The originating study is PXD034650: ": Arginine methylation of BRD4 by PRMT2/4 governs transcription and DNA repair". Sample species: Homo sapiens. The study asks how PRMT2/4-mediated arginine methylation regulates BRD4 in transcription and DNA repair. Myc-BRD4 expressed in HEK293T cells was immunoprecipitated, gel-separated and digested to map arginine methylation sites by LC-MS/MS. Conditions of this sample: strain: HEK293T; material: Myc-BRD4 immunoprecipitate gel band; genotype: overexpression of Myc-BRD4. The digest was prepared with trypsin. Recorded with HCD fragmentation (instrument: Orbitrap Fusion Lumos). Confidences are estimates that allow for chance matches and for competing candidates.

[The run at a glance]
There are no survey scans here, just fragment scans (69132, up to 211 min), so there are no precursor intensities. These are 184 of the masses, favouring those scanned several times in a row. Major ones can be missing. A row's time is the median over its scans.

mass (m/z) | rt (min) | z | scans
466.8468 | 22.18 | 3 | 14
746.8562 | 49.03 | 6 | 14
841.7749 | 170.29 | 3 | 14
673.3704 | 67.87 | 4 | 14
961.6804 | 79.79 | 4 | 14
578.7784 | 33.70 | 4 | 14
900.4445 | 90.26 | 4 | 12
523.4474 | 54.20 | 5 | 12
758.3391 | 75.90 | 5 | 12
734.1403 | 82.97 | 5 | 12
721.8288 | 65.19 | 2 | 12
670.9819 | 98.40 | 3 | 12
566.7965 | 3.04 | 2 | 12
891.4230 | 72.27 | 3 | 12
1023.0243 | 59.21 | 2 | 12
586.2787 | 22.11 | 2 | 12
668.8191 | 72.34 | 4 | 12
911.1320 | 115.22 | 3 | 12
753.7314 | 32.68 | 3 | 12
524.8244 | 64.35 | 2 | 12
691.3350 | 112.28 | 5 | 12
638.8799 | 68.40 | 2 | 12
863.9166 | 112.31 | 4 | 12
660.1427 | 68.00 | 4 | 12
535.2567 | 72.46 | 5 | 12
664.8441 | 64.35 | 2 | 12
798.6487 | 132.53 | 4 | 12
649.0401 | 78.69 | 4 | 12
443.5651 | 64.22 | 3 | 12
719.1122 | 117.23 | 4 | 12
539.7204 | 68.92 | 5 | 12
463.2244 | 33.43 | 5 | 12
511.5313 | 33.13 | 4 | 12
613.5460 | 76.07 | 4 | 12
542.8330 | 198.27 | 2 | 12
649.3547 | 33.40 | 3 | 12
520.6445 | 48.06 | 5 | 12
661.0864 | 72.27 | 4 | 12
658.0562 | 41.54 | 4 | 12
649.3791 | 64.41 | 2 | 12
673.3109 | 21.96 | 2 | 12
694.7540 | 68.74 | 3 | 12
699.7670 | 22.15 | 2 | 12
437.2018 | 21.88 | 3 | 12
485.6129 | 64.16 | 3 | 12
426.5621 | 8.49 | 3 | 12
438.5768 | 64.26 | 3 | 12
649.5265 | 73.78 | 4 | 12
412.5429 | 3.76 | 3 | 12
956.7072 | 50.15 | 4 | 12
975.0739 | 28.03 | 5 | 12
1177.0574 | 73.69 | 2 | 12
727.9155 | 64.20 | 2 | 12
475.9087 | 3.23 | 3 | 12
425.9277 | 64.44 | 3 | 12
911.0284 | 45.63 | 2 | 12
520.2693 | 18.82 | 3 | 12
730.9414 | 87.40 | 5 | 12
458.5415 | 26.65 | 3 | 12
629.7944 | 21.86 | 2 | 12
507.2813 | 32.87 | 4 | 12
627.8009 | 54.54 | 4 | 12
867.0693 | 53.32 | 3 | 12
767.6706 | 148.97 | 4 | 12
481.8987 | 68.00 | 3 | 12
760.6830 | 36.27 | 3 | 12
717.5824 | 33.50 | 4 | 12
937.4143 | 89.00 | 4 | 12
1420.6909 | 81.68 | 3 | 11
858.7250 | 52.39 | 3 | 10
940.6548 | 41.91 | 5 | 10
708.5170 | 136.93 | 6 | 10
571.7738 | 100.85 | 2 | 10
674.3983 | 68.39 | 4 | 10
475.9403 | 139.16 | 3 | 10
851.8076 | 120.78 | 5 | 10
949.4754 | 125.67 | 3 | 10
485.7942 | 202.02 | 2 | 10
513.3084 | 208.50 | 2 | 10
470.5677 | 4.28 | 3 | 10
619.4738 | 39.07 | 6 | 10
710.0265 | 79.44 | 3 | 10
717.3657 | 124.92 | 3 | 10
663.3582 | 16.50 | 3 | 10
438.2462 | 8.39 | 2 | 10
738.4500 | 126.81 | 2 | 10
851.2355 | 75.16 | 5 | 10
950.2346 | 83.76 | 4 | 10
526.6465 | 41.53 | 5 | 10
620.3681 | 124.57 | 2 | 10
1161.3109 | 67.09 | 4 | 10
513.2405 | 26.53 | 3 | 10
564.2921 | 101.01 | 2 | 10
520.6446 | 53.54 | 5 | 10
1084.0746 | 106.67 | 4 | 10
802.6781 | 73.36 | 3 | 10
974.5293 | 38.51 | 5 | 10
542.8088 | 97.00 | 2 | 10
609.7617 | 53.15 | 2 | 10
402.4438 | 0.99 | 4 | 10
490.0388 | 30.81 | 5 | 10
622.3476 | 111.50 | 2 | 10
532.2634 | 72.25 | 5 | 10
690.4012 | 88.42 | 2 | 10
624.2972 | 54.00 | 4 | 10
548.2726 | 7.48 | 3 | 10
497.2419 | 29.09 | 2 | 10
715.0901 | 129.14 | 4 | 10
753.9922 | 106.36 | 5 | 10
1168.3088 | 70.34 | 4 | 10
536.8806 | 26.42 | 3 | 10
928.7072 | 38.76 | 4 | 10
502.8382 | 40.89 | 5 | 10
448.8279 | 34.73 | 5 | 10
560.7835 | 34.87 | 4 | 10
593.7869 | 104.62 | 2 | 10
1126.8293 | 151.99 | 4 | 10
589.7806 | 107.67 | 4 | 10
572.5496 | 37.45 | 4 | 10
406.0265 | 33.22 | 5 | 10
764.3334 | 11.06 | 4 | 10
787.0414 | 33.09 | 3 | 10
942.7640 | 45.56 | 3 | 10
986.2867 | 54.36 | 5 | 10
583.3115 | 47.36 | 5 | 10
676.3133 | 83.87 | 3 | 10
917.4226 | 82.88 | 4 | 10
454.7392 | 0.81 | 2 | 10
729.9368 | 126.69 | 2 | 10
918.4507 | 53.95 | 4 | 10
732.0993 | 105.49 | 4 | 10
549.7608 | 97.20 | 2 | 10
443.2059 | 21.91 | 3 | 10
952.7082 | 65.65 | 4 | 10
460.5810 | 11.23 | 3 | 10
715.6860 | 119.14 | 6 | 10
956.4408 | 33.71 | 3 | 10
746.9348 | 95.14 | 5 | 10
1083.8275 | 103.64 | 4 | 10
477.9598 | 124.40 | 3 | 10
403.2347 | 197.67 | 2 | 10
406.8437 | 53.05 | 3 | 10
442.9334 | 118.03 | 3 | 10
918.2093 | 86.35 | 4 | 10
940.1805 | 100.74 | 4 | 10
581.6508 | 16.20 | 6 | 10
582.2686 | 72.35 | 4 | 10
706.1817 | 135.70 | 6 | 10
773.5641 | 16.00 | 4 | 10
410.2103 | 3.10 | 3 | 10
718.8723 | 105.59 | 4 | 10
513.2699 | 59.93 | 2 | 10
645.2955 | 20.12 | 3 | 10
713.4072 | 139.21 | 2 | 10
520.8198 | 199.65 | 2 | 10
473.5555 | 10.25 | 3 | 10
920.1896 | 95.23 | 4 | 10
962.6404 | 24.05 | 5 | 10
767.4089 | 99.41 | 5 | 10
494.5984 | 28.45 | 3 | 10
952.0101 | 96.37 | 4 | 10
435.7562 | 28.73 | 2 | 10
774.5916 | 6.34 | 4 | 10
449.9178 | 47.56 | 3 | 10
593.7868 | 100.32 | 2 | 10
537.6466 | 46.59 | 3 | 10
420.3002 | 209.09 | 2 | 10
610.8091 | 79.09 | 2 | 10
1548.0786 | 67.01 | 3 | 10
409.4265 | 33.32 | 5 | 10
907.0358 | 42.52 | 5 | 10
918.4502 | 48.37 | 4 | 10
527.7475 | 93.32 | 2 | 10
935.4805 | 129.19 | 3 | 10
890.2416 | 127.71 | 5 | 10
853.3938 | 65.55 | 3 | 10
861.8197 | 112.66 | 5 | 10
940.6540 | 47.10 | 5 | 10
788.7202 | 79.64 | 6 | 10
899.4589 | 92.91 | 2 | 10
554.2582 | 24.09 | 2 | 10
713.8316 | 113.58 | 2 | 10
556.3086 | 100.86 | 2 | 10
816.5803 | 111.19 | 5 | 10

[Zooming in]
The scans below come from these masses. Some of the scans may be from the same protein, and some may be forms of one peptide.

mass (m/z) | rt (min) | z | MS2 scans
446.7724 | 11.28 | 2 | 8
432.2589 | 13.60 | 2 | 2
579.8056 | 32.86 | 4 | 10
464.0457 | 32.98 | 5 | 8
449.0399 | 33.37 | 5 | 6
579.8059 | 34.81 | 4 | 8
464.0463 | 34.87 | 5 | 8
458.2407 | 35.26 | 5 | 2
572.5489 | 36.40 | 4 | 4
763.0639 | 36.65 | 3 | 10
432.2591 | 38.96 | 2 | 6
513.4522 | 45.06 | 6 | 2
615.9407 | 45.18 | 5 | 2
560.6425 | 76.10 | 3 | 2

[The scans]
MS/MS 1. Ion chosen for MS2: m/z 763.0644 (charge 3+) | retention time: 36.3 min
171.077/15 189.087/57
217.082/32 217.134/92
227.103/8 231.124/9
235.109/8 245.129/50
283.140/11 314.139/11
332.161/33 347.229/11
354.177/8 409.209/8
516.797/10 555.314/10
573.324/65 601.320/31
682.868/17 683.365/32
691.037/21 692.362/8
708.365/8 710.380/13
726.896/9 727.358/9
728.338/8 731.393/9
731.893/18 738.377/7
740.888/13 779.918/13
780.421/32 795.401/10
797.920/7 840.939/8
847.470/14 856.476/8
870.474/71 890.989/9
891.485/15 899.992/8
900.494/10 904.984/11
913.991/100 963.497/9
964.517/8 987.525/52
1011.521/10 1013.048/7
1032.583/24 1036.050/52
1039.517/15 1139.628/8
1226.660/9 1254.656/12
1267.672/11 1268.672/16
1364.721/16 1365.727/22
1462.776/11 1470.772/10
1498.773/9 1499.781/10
Identified fragments: a2 = 189.087, b2 = 217.082, internal-PF-CO = 217.134, internal-EP = 227.103, internal-FS = 235.109, internal-PF = 245.129, internal-PFS = 332.161, y3 = 347.229, y9²⁺ = 516.797, y5-H2O = 555.314, y5 = 573.324, y18³⁺ = 691.037, internal-PS[+27.9949]LRPE = 708.365, y6 = 710.380, y15²⁺ = 870.474, y16-H2O²⁺ = 904.984, y16²⁺ = 913.991, y17²⁺ = 987.525, y9 = 1032.583, y18²⁺ = 1036.050
ID: SEPFSPS[+27.9949]LRPEPPKHPESIK (prob. 30%); else another sequence or form (prob. 70%)

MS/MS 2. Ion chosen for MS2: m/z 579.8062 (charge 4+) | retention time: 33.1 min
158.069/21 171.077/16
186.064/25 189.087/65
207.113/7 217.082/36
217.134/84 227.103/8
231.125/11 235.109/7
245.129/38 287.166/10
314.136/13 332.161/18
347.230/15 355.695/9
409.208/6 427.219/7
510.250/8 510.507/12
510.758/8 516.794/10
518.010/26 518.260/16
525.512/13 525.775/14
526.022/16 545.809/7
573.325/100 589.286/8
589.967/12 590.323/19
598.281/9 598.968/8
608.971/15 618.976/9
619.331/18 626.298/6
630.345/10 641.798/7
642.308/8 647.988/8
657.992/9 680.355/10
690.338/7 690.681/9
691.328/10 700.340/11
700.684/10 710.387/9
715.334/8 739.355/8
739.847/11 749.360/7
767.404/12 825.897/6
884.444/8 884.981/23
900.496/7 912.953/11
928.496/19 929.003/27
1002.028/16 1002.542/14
Identified fragments: no ion series assigned
ID: unassigned

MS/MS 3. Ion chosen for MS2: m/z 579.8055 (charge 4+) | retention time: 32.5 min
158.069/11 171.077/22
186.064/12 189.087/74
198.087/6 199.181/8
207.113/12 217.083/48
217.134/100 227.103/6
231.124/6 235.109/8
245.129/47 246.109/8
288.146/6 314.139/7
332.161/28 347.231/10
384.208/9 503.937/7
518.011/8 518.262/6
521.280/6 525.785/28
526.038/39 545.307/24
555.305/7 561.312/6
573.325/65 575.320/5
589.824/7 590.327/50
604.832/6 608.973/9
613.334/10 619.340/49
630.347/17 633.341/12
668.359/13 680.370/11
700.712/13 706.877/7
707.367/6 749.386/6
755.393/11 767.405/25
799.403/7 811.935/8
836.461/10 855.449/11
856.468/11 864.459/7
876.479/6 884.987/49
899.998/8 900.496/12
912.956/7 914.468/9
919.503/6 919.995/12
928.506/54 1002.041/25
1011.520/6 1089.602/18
Identified fragments: a2 = 189.087, internal-FS-CO = 207.113, b2 = 217.083, internal-PF-CO = 217.134, internal-EP = 227.103, internal-FS = 235.109, internal-PF = 245.129, b3 = 314.139, internal-PFS = 332.161, y3 = 347.231, y6²⁺ = 384.208, y18⁴⁺ = 525.785, y18⁴⁺ 13C = 526.038, y9²⁺ = 545.307, y5-H2O = 555.305, y5 = 573.325, y15³⁺ = 590.327, y16³⁺ = 619.340, y17³⁺ = 668.359, internal-PSLRPE = 680.370, y18³⁺ = 700.712, y6-H2O = 749.386, y6 = 767.405, y14²⁺ = 836.461, y15-NH3²⁺ = 876.479, y15²⁺ = 884.987, y16-H2O²⁺ = 919.503, y16-NH3²⁺ = 919.995, y16²⁺ = 928.506, y17²⁺ = 1002.041, y9 = 1089.602
ID: SEPFSPSLRPEPPKH[+57.0215]PESIK (prob. 25%); else SEPFSPSLRPEPPKHPE[+57.0215]SIK (prob. 15%); else another sequence or form (prob. 60%)
The doubt is over which residue is modified.

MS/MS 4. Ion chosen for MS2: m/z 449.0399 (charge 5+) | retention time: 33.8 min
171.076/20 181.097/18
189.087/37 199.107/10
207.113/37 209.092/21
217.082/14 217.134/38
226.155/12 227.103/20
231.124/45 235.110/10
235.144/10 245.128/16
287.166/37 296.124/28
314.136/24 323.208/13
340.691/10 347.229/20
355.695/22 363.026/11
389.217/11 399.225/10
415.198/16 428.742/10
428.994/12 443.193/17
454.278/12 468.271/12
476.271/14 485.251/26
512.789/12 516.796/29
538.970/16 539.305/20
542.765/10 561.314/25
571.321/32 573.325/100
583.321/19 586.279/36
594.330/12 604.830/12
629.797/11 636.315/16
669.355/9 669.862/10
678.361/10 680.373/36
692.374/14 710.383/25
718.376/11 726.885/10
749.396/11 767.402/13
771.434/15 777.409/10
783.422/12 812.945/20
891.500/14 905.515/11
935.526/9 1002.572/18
Identified fragments: no ion series assigned
ID: unknown

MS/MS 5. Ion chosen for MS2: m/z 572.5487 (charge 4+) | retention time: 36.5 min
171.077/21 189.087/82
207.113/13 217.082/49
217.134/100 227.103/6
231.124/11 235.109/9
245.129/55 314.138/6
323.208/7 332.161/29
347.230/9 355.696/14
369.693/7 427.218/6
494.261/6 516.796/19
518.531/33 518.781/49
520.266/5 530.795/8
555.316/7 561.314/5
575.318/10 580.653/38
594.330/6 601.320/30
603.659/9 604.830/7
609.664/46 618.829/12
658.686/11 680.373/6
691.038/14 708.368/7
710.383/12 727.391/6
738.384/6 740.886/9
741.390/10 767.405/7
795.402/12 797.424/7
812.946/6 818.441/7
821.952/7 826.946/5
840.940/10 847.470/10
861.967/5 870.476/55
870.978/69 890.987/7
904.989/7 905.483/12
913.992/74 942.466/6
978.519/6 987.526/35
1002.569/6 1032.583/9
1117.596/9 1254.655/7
Identified fragments: a2 = 189.087, internal-FS-CO = 207.113, b2 = 217.082, internal-PF-CO = 217.134, internal-EP = 227.103, internal-FS = 235.109, internal-PF = 245.129, b3 = 314.138, internal-PPK = 323.208, internal-PFS = 332.161, y3 = 347.230, y6²⁺ = 355.696, internal-PESI = 427.218, y9²⁺ = 516.796, y18⁴⁺ = 518.531, y18⁴⁺ 13C = 518.781, y5-H2O = 555.316, y15³⁺ = 580.653, y16³⁺ = 609.664, y17³⁺ = 658.686, y18³⁺ = 691.038, internal-PS[+27.9949]LRPE = 708.368, y6 = 710.383, y14-H2O²⁺ = 812.946, y14²⁺ = 821.952, y15-NH3²⁺ = 861.967, y15²⁺ = 870.476, y15²⁺ 13C = 870.978, y16-H2O²⁺ = 904.989, y16-NH3²⁺ = 905.483, y16²⁺ = 913.992, y17-H2O²⁺ = 978.519, y17²⁺ = 987.526, y9 = 1032.583
ID: SEPFSPS[+27.9949]LRPEPPKHPESIK (prob. 35%); else another sequence or form (prob. 65%)

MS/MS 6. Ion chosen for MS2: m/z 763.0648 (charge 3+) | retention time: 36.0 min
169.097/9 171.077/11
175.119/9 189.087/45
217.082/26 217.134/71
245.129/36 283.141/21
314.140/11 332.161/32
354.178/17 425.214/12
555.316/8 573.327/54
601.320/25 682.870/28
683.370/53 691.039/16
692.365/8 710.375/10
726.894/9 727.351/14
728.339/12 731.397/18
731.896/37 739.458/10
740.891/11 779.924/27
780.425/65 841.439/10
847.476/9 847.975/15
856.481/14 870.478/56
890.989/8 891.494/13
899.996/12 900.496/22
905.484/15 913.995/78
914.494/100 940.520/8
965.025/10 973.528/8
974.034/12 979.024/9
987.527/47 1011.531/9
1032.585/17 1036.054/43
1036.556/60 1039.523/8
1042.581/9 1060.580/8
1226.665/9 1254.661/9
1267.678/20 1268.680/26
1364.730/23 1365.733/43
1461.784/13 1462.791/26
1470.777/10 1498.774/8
Identified fragments: a2 = 189.087, b2 = 217.082, internal-PFS = 332.161, y5-H2O = 555.316, y5 = 573.327, y18³⁺ = 691.039, y15²⁺ = 870.478, y16-NH3²⁺ = 905.484, y16²⁺ = 913.995, y16²⁺ 13C = 914.494, y17-NH3²⁺ = 979.024, y17²⁺ = 987.527, y9 = 1032.585, y18²⁺ = 1036.054, y18²⁺ 13C = 1036.556
ID: SEPFSPS[+27.9949]LRPEPPKHPESIK (prob. 25%); else SEPFS[+27.9949]PSLRPEPPKHPESIK (prob. 10%); else another sequence or form (prob. 65%)
The doubt is over which residue is modified.

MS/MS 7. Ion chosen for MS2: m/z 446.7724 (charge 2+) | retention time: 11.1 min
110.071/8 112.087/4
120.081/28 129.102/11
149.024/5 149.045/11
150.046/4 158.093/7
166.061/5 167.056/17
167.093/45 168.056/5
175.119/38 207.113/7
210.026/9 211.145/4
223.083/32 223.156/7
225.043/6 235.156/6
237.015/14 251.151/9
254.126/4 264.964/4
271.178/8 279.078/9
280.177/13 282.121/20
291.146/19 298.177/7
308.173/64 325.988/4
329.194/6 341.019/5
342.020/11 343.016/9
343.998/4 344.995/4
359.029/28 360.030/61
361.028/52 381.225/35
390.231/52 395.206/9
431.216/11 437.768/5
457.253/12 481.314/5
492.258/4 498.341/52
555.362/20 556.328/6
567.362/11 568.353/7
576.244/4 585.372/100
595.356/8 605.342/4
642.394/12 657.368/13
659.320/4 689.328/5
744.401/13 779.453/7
Identified fragments: imm(H) = 110.071, imm(R-NH3) = 112.087, y1-NH3 = 158.093, y1 = 175.119, internal-PI = 211.145, internal-H[+57.0215]S-CO = 254.126, y2-NH3 = 271.178, a2 = 280.177, internal-H[+57.0215]S = 282.121, internal-SPI = 298.177, b2 = 308.173, y6-H2O²⁺ = 381.225, y6²⁺ = 390.231, b3 = 395.206, parent-H2O²⁺ = 437.768, y4-NH3 = 481.314, b4 = 492.258, y4 = 498.341, y5-H2O = 567.362, y5 = 585.372, b5 = 605.342, y6 = 779.453
ID: IH[+57.0215]SPIIR (prob. 75%); else another sequence or form (prob. 25%)

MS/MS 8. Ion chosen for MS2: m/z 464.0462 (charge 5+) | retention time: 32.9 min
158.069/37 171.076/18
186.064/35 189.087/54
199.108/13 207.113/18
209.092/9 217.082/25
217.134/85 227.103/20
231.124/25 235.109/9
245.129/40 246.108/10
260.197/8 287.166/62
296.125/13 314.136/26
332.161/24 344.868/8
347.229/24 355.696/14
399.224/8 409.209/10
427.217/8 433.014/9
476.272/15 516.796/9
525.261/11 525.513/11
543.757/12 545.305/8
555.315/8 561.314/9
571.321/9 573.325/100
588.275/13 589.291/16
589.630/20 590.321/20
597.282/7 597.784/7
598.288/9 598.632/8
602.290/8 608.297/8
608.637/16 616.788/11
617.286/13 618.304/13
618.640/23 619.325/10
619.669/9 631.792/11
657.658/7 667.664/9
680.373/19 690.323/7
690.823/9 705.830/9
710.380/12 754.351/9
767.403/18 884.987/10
Identified fragments: a2 = 189.087, b2 = 217.082, y2 = 260.197, y5²⁺ = 287.166, b3-H2O = 296.125, b3 = 314.136, internal-PFS = 332.161, y9³⁺ = 344.868, y3 = 347.229, y6²⁺ = 355.696, internal-PESI = 427.217, y4 = 476.272, y9²⁺ = 516.796, y5-H2O = 555.315, y5 = 573.325, y6 = 710.380, y15²⁺ = 884.987
ID: SEPFSPSLRPE[+57.0215]PPKHPESIK (prob. 15%); else SEPFSPSLRPEPPK[+57.0215]HPESIK (prob. 15%); else another sequence or form (prob. 70%)
The doubt is over which residue is modified.

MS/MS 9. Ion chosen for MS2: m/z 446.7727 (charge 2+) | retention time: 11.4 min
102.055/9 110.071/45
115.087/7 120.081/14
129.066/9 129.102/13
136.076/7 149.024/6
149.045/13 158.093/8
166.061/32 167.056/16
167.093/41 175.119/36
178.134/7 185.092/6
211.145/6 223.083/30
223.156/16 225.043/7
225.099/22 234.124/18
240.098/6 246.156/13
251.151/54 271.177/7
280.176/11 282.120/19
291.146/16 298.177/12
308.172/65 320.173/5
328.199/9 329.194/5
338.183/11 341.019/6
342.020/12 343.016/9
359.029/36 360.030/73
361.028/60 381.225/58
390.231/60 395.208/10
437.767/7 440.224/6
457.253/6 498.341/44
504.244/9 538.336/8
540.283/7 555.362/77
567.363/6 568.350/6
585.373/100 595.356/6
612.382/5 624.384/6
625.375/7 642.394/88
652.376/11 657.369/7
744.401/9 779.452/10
Identified fragments: no ion series assigned
ID: unassigned

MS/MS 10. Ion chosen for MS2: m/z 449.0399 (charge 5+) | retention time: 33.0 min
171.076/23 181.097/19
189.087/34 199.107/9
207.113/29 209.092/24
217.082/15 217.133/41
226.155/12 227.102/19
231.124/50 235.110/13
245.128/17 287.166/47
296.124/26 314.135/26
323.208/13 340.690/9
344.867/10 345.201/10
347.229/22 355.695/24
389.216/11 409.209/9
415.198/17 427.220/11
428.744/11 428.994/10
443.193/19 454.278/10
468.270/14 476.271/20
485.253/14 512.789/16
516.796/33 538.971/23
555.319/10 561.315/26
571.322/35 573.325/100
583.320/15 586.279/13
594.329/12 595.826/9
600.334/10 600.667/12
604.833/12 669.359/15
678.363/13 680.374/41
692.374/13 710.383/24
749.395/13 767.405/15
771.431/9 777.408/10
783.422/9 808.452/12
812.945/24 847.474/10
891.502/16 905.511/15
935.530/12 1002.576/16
Identified fragments: no ion series assigned
ID: not identified

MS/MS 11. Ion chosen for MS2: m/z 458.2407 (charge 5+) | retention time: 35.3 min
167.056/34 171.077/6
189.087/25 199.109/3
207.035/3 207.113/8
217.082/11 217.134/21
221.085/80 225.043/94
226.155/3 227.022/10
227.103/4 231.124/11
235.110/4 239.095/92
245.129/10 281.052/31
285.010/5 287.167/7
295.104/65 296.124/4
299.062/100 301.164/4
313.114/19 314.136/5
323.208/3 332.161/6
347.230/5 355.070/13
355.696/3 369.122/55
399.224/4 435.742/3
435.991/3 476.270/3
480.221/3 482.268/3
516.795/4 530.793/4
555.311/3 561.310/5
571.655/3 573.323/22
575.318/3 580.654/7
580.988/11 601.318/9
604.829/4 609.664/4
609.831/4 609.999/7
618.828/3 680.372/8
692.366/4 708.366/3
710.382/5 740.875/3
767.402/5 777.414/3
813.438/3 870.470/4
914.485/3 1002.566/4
Identified fragments: a2 = 189.087, b2 = 217.082, y5²⁺ = 287.167, b3-H2O = 296.124, b3 = 314.136, y3 = 347.230, y6²⁺ = 355.696, y4 = 476.270, y9²⁺ = 516.795, y5-H2O = 555.311, y5 = 573.323, y15³⁺ = 580.654, y15³⁺ 13C = 580.988, y16³⁺ = 609.664, y16³⁺ 13C = 609.999, y6-H2O = 692.366, y6 = 710.382, y14-NH3²⁺ = 813.438, y15²⁺ = 870.470
ID: SEPFSPS[+27.9949]LRPEPPKHPESIK (prob. 20%); else SEPFSPSLRPEPPK[+27.9949]HPESIK (prob. 15%); else another sequence or form (prob. 65%)
The doubt is over which residue is modified.

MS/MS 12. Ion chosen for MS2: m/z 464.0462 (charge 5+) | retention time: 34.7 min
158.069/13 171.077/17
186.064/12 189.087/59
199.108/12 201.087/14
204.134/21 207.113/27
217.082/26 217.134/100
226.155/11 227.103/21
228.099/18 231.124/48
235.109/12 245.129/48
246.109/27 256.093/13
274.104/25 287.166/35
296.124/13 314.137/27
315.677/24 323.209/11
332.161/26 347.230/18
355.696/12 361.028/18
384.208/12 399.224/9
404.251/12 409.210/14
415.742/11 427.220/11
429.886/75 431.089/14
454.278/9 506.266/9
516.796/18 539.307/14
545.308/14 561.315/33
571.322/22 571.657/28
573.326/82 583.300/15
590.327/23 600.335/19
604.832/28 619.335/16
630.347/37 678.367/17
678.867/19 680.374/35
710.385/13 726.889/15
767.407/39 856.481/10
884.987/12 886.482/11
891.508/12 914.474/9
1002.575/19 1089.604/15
Identified fragments: no ion series assigned
ID: no reliable match

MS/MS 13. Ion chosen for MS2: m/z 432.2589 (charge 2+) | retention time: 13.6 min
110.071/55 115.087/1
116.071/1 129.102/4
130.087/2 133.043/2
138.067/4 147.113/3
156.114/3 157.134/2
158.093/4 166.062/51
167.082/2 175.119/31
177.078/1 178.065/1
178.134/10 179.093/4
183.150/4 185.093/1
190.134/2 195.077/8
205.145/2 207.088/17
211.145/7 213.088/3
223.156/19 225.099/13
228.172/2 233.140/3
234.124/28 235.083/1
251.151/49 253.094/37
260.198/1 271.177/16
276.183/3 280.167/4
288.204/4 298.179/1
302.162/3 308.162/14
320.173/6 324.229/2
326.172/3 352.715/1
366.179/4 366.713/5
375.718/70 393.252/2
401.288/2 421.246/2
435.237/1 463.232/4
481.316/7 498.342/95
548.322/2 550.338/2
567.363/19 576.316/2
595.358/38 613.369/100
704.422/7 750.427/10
Identified fragments: imm(H) = 110.071, y1-NH3 = 158.093, y1 = 175.119, internal-PI-CO = 183.150, internal-S[+27.9949]P-CO = 185.093, internal-S[+27.9949]P-H2O = 195.077, internal-PI = 211.145, internal-S[+27.9949]P = 213.088, a2 = 223.156, internal-HS[+27.9949]-CO = 225.099, b2-H2O = 233.140, internal-HS[+27.9949]-H2O = 235.083, b2 = 251.151, internal-HS[+27.9949] = 253.094, y2-NH3 = 271.177, y2 = 288.204, y5-H2O²⁺ = 298.179, internal-S[+27.9949]PI-H2O = 308.162, internal-PII = 324.229, internal-S[+27.9949]PI = 326.172, b3 = 366.179, y6-H2O²⁺ = 366.713, y6²⁺ = 375.718, y3 = 401.288, a4 = 435.237, b4 = 463.232, y4-NH3 = 481.316, y4 = 498.342, a5 = 548.322, b5 = 576.316, y5-H2O = 595.358, y5 = 613.369, y6 = 750.427
ID: IHS[+27.9949]PIIR (prob. 90%)

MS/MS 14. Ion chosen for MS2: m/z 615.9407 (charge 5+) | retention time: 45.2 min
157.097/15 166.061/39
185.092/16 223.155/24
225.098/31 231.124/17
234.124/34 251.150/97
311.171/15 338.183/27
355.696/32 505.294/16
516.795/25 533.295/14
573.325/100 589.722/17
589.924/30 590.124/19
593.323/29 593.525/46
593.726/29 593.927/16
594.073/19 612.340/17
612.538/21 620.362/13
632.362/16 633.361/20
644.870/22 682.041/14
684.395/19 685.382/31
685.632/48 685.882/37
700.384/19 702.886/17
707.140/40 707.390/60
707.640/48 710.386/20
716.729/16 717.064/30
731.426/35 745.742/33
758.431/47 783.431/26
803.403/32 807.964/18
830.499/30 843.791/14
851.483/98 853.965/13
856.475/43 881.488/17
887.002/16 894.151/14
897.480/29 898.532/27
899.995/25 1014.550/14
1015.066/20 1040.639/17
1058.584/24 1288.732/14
Identified fragments: a2 = 223.155, b2 = 251.150, b3 = 338.183, y6²⁺ = 355.696, y9²⁺ = 516.795, y5 = 573.325, y26⁵⁺ = 593.323, y26⁵⁺ 13C = 593.525, y26⁵⁺ 13C2 = 593.726, y26⁵⁺ 13C3 = 593.927, parent-H2O⁵⁺ = 612.340, parent-NH3⁵⁺ = 612.538, b18³⁺ = 682.041, y6 = 710.386, y15²⁺ = 856.475, y16²⁺ = 899.995
ID: IHSPIIRSEPFSPSLRPEPPKHPESIK (prob. 90%)

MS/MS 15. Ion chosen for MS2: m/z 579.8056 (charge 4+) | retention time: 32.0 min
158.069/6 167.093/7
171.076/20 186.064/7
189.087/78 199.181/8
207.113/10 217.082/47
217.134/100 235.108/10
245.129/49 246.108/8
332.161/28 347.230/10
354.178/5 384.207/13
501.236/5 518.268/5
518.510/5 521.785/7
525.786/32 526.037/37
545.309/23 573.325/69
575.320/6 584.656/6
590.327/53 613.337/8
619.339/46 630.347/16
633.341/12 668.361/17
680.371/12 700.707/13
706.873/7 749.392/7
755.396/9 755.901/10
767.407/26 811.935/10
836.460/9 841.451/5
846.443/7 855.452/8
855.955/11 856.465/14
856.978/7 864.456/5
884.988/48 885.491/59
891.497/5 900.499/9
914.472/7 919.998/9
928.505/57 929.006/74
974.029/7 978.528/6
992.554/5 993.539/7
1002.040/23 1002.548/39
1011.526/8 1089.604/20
Identified fragments: a2 = 189.087, internal-FS-CO = 207.113, b2 = 217.082, internal-PF-CO = 217.134, internal-FS = 235.108, internal-PF = 245.129, internal-PFS = 332.161, y3 = 347.230, y6²⁺ = 384.207, y18⁴⁺ = 525.786, y18⁴⁺ 13C = 526.037, y9²⁺ = 545.309, y5 = 573.325, y15³⁺ = 590.327, y16³⁺ = 619.339, y17³⁺ = 668.361, internal-PSLRPE = 680.371, y18³⁺ = 700.707, y6-H2O = 749.392, y6 = 767.407, y14²⁺ = 836.460, y15²⁺ = 884.988, y15²⁺ 13C = 885.491, y16-NH3²⁺ = 919.998, y16²⁺ = 928.505, y16²⁺ 13C = 929.006, y8 = 992.554, y17²⁺ = 1002.040, y17²⁺ 13C = 1002.548, y9 = 1089.604
ID: SEPFSPSLRPEPPKH[+57.0215]PESIK (prob. 40%); else SEPFSPSLRPEPPKHPE[+57.0215]SIK (prob. 35%); else another sequence or form (prob. 25%)
The doubt is over which residue is modified.

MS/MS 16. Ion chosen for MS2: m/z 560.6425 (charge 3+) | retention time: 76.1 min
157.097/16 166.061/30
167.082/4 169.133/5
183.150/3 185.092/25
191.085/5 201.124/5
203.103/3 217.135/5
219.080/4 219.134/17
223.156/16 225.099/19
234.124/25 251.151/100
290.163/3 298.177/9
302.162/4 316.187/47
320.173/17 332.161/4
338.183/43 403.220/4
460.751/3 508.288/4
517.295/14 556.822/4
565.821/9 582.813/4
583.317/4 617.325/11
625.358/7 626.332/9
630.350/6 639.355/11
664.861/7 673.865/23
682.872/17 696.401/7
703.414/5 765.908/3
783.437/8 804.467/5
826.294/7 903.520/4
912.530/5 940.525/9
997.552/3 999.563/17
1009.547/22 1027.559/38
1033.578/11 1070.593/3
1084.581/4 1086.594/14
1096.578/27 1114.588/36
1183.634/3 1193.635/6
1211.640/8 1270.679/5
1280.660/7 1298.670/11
Identified fragments: internal-SP-CO = 157.097, internal-SP-H2O = 167.082, internal-SP = 185.092, y2-H2O = 201.124, y2 = 219.134, a2 = 223.156, internal-HS = 225.099, b2 = 251.151, y3-H2O = 298.177, y3 = 316.187, b3-H2O = 320.173, internal-PFS = 332.161, b3 = 338.183, y4 = 403.220, b9-H2O²⁺ = 508.288, b9²⁺ = 517.295, b10²⁺ = 565.821, b11-H2O²⁺ = 630.350, b11²⁺ = 639.355, b12-H2O²⁺ = 673.865, b12²⁺ = 682.872, b14-H2O²⁺ = 765.908, b9 = 1033.578, y10-H2O = 1114.588
ID: IHSPIIRSEPFSPSL (prob. 99%)

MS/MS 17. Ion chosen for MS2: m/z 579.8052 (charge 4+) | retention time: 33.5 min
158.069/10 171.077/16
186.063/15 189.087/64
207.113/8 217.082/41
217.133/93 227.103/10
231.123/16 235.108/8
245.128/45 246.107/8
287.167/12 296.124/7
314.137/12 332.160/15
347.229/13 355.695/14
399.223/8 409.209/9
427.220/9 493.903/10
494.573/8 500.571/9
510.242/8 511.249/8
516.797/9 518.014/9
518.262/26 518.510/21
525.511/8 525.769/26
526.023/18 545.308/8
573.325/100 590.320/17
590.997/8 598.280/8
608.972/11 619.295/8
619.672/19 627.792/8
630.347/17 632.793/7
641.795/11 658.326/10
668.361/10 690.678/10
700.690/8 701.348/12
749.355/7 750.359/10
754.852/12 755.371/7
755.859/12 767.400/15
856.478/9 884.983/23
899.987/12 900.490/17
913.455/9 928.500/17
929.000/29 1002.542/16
Identified fragments: a2 = 189.087, b2 = 217.082, y5²⁺ = 287.167, b3-H2O = 296.124, b3 = 314.137, internal-PFS = 332.160, y3 = 347.229, internal-PESI = 427.220, y9²⁺ = 545.308, y5 = 573.325, y15³⁺ = 590.320, y17³⁺ = 668.361, y6 = 767.400, y15²⁺ = 884.983, y16²⁺ = 928.500, y16²⁺ 13C = 929.000
ID: SEPFSPSLRPEPPKH[+57.0215]PESIK (prob. 20%); else SEPFSPSLRPEPPK[+57.0215]HPESIK (prob. 10%); else SEPFSPSLRPE[+57.0215]PPKHPESIK (prob. 5%); else another sequence or form (prob. 65%)
The doubt is over which residue is modified.

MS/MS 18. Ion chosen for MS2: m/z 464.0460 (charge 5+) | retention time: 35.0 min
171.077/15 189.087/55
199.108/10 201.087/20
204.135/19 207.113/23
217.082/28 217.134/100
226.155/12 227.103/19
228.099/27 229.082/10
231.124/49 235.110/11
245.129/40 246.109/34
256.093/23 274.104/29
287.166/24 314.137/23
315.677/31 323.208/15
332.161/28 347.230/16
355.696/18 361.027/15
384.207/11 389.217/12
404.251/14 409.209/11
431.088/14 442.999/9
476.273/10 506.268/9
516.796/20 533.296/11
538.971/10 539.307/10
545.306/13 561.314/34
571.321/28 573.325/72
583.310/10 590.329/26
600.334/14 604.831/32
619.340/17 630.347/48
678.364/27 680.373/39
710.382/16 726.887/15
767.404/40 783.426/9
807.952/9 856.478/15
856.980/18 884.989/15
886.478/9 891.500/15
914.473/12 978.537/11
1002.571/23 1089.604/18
Identified fragments: a2 = 189.087, b2 = 217.082, y5²⁺ = 287.166, b3 = 314.137, internal-PPK = 323.208, internal-PFS = 332.161, y3 = 347.230, y6²⁺ = 384.207, y4 = 476.273, y9²⁺ = 545.306, y5 = 573.325, y15³⁺ = 590.329, y16³⁺ = 619.340, internal-PSLRPE = 680.373, y6 = 767.404, y15²⁺ = 884.989, y9 = 1089.604
ID: SEPFSPSLRPEPPKH[+57.0215]PESIK (prob. 10%); else SEPFSPSLRPEPPKHPE[+57.0215]SIK (prob. 5%); else SE[+57.0215]PFSPSLRPEPPKHPESIK (prob. 5%); else SEPFSPSLRPEPPKHPESIK[+57.0215] (prob. 5%); else another sequence or form (prob. 75%)
The doubt is over which residue is modified.

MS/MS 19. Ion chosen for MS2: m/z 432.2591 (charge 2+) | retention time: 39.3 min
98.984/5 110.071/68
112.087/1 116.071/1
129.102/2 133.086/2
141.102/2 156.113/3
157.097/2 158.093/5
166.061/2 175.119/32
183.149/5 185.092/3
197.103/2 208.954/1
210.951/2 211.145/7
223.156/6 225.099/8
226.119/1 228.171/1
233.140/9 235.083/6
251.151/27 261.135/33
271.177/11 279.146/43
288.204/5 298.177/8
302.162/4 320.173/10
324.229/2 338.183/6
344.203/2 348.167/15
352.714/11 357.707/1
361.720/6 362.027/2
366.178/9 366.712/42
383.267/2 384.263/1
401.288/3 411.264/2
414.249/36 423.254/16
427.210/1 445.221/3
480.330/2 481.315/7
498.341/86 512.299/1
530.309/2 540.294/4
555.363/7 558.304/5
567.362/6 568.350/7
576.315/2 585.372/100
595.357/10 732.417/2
The same precursor as scan 13, but 26 min later. A modification may sit on another residue here, which would move the fragments between the two sites. The peaks in common include scan 13's b3, b5, y1, y2, y3 and y4.
Identified fragments: imm(H) = 110.071, imm(R-NH3) = 112.087, internal-SP-CO = 157.097, y1-NH3 = 158.093, y1 = 175.119, internal-PI-CO = 183.149, internal-SP = 185.092, internal-HS-CO = 197.103, internal-PI = 211.145, internal-HS = 225.099, a2 = 251.151, b2-H2O = 261.135, y2-NH3 = 271.177, b2 = 279.146, y2 = 288.204, internal-SPI = 298.177, internal-PII = 324.229, a3 = 338.183, b3-H2O = 348.167, y6-H2O²⁺ = 352.714, y6²⁺ = 361.720, b3 = 366.178, y3-NH3 = 384.263, y3 = 401.288, internal-SPII = 411.264, parent-H2O²⁺ = 423.254, b4-H2O = 445.221, y4-H2O = 480.330, y4-NH3 = 481.315, y4 = 498.341, b5-H2O = 558.304, y5-H2O = 567.362, y5-NH3 = 568.350, b5 = 576.315, y5 = 585.372
ID: [+27.9949]-IHSPIIR (prob. 90%)

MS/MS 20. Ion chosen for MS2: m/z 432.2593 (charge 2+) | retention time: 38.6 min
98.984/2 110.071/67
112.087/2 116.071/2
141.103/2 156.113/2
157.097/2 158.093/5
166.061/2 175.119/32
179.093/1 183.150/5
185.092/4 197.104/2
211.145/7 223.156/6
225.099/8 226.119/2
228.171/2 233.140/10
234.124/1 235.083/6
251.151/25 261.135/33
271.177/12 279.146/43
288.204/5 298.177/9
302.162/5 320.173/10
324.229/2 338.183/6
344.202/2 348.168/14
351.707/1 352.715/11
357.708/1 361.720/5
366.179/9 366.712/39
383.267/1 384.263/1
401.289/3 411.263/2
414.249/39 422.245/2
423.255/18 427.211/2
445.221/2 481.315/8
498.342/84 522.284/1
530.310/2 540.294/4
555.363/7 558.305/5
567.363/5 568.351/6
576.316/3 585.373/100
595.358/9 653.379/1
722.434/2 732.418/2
Same precursor as scan 19. Recurring here: scan 19's b3, b5, y1, y2, y3, y4, y5 and y6²⁺.
Identified fragments: imm(H) = 110.071, imm(R-NH3) = 112.087, internal-SP-CO = 157.097, y1-NH3 = 158.093, y1 = 175.119, internal-PI-CO = 183.150, internal-SP = 185.092, internal-HS-CO = 197.104, internal-PI = 211.145, internal-HS = 225.099, a2 = 251.151, b2-H2O = 261.135, y2-NH3 = 271.177, b2 = 279.146, y2 = 288.204, internal-SPI = 298.177, internal-PII = 324.229, a3 = 338.183, b3-H2O = 348.168, y6-H2O²⁺ = 352.715, y6²⁺ = 361.720, b3 = 366.179, y3-NH3 = 384.263, y3 = 401.289, internal-SPII = 411.263, parent-H2O²⁺ = 423.255, b4-H2O = 445.221, y4-NH3 = 481.315, y4 = 498.342, b5-H2O = 558.305, y5-H2O = 567.363, y5-NH3 = 568.351, b5 = 576.316, y5 = 585.373, y6 = 722.434
ID: [+27.9949]-IHSPIIR (prob. 90%)

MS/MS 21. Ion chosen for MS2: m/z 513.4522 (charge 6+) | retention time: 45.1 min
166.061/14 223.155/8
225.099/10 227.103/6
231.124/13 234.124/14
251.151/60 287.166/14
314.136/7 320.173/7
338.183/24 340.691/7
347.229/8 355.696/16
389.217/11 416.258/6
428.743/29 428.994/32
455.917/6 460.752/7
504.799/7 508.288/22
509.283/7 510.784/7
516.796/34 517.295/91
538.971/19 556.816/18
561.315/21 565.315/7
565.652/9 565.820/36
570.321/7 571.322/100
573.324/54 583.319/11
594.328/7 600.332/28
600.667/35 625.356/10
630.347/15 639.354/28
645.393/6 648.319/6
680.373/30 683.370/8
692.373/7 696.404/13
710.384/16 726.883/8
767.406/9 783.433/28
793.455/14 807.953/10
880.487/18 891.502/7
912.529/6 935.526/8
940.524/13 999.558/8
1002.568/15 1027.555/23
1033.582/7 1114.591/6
Same neutral mass as scan 14, in a different charge state and at about the same time. Recurring here: scan 14's b2, b3, y5, y6, y6²⁺ and y9²⁺.
Identified fragments: a2 = 223.155, internal-HS = 225.099, internal-EP = 227.103, b2 = 251.151, y5²⁺ = 287.166, internal-SEP = 314.136, b3-H2O = 320.173, b3 = 338.183, y3 = 347.229, y6²⁺ = 355.696, b9-H2O²⁺ = 508.288, y9²⁺ = 516.796, b9²⁺ = 517.295, y14³⁺ = 538.971, b10-H2O²⁺ = 556.816, b10²⁺ = 565.820, y15³⁺ = 571.322, y5 = 573.324, y16³⁺ = 600.332, y16³⁺ 13C = 600.667, b11-H2O²⁺ = 630.347, b11²⁺ = 639.354, internal-PSLRPE = 680.373, y6-H2O = 692.373, internal-PIIRSE = 696.404, y6 = 710.384, y14²⁺ = 807.953, y8 = 935.526, b9 = 1033.582
ID: IHSPIIRSEPFSPSLRPEPPKHPESIK (prob. 90%)

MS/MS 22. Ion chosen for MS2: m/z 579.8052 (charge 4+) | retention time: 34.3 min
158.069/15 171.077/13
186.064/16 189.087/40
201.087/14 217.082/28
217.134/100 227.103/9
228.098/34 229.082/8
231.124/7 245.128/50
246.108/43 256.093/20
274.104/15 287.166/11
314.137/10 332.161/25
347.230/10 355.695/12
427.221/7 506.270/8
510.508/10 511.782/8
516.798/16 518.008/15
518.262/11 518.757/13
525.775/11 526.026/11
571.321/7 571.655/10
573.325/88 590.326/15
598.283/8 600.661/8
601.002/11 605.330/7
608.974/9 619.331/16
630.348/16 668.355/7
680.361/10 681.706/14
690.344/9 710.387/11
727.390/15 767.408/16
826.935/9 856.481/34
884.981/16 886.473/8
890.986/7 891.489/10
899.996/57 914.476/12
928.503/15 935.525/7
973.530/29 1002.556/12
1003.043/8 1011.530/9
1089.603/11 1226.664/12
Identified fragments: a2 = 246.108, b2-H2O = 256.093, b2 = 274.104, y5²⁺ = 287.166, internal-PES = 314.137, internal-PFS = 332.161, y3 = 347.230, y6²⁺ = 355.695, internal-PESI = 427.221, y9²⁺ = 516.798, y15³⁺ = 571.321, y15³⁺ 13C = 571.655, y5 = 573.325, y18³⁺ = 681.706, y6 = 710.387, y15²⁺ = 856.481, y16-H2O²⁺ = 890.986, y16-NH3²⁺ = 891.489, y16²⁺ = 899.996, y8 = 935.525, y17²⁺ = 973.530
ID: SE[+57.0215]PFSPSLRPEPPKHPESIK (prob. 30%); else [+57.0215]-SEPFSPSLRPEPPKHPESIK (prob. 5%); else another sequence or form (prob. 65%)
The doubt is over which residue is modified.

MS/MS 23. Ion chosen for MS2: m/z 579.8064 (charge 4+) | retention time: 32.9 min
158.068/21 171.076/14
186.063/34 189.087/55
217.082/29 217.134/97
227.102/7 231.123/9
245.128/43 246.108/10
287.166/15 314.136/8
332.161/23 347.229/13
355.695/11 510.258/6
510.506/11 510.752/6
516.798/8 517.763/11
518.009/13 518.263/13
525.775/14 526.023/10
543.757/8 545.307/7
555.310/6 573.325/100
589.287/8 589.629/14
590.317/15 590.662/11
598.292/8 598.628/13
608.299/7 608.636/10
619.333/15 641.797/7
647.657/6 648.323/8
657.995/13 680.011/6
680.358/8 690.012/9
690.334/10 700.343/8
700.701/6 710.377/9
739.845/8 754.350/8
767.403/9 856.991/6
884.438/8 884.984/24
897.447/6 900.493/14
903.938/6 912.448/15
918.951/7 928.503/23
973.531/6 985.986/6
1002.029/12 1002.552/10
Identified fragments: a2 = 189.087, b2 = 217.082, y5²⁺ = 287.166, b3 = 314.136, internal-PFS = 332.161, y3 = 347.229, y6²⁺ = 355.695, y9²⁺ = 545.307, y5-H2O = 555.310, y5 = 573.325, y15³⁺ = 590.317, y16³⁺ = 619.333, y18³⁺ = 700.701, y6 = 710.377, y15²⁺ = 884.984, b16-NH3²⁺ = 912.448, y16²⁺ = 928.503, y17²⁺ = 1002.029
ID: SEPFSPSLRPEPPK[+57.0215]HPESIK (prob. 20%); else SEPFSPSLRPE[+57.0215]PPKHPESIK (prob. 10%); else SEPFSPSLRPEPPKH[+57.0215]PESIK (prob. 5%); else another sequence or form (prob. 65%)
The doubt is over which residue is modified.

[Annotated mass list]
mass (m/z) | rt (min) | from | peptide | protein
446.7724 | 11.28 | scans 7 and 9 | IH[+57.0215]SPIIR (uncertain) | BRD4, if the peptide is right
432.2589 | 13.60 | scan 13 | IHS[+27.9949]PIIR | BRD4
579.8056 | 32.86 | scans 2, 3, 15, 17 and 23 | SEPFSPSLRPEPPKH[+57.0215]PESIK (only a guess) | BRD4, if the peptide is right
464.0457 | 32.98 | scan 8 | SEPFSPSLRPE[+57.0215]PPKHPESIK (only a guess) | BRD4, if the peptide is right
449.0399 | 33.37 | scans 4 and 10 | unknown | -
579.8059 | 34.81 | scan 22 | SE[+57.0215]PFSPSLRPEPPKHPESIK (only a guess) | BRD4, if the peptide is right
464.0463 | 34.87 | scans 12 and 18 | SEPFSPSLRPEPPKH[+57.0215]PESIK (only a guess) | BRD4, if the peptide is right
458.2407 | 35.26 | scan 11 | SEPFSPS[+27.9949]LRPEPPKHPESIK (only a guess) | BRD4, if the peptide is right
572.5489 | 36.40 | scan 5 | SEPFSPS[+27.9949]LRPEPPKHPESIK (only a guess) | BRD4, if the peptide is right
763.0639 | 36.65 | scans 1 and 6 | SEPFSPS[+27.9949]LRPEPPKHPESIK (only a guess) | BRD4, if the peptide is right
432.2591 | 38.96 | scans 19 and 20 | [+27.9949]-IHSPIIR | BRD4
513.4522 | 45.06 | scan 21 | IHSPIIRSEPFSPSLRPEPPKHPESIK | BRD4
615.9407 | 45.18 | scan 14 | IHSPIIRSEPFSPSLRPEPPKHPESIK | BRD4
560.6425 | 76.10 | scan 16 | IHSPIIRSEPFSPSL | BRD4

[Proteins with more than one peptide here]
- Scans 13, 14, 16, 19, 20 and 21: 3 peptides of Bromodomain-containing protein 4 (BRD4, O60885). These scans cover residues 1115-1141 of its 1362 residues. Scans 1, 3, 5, 6, 7, 8, 11, 15, 17, 18, 22 and 23 may belong here too.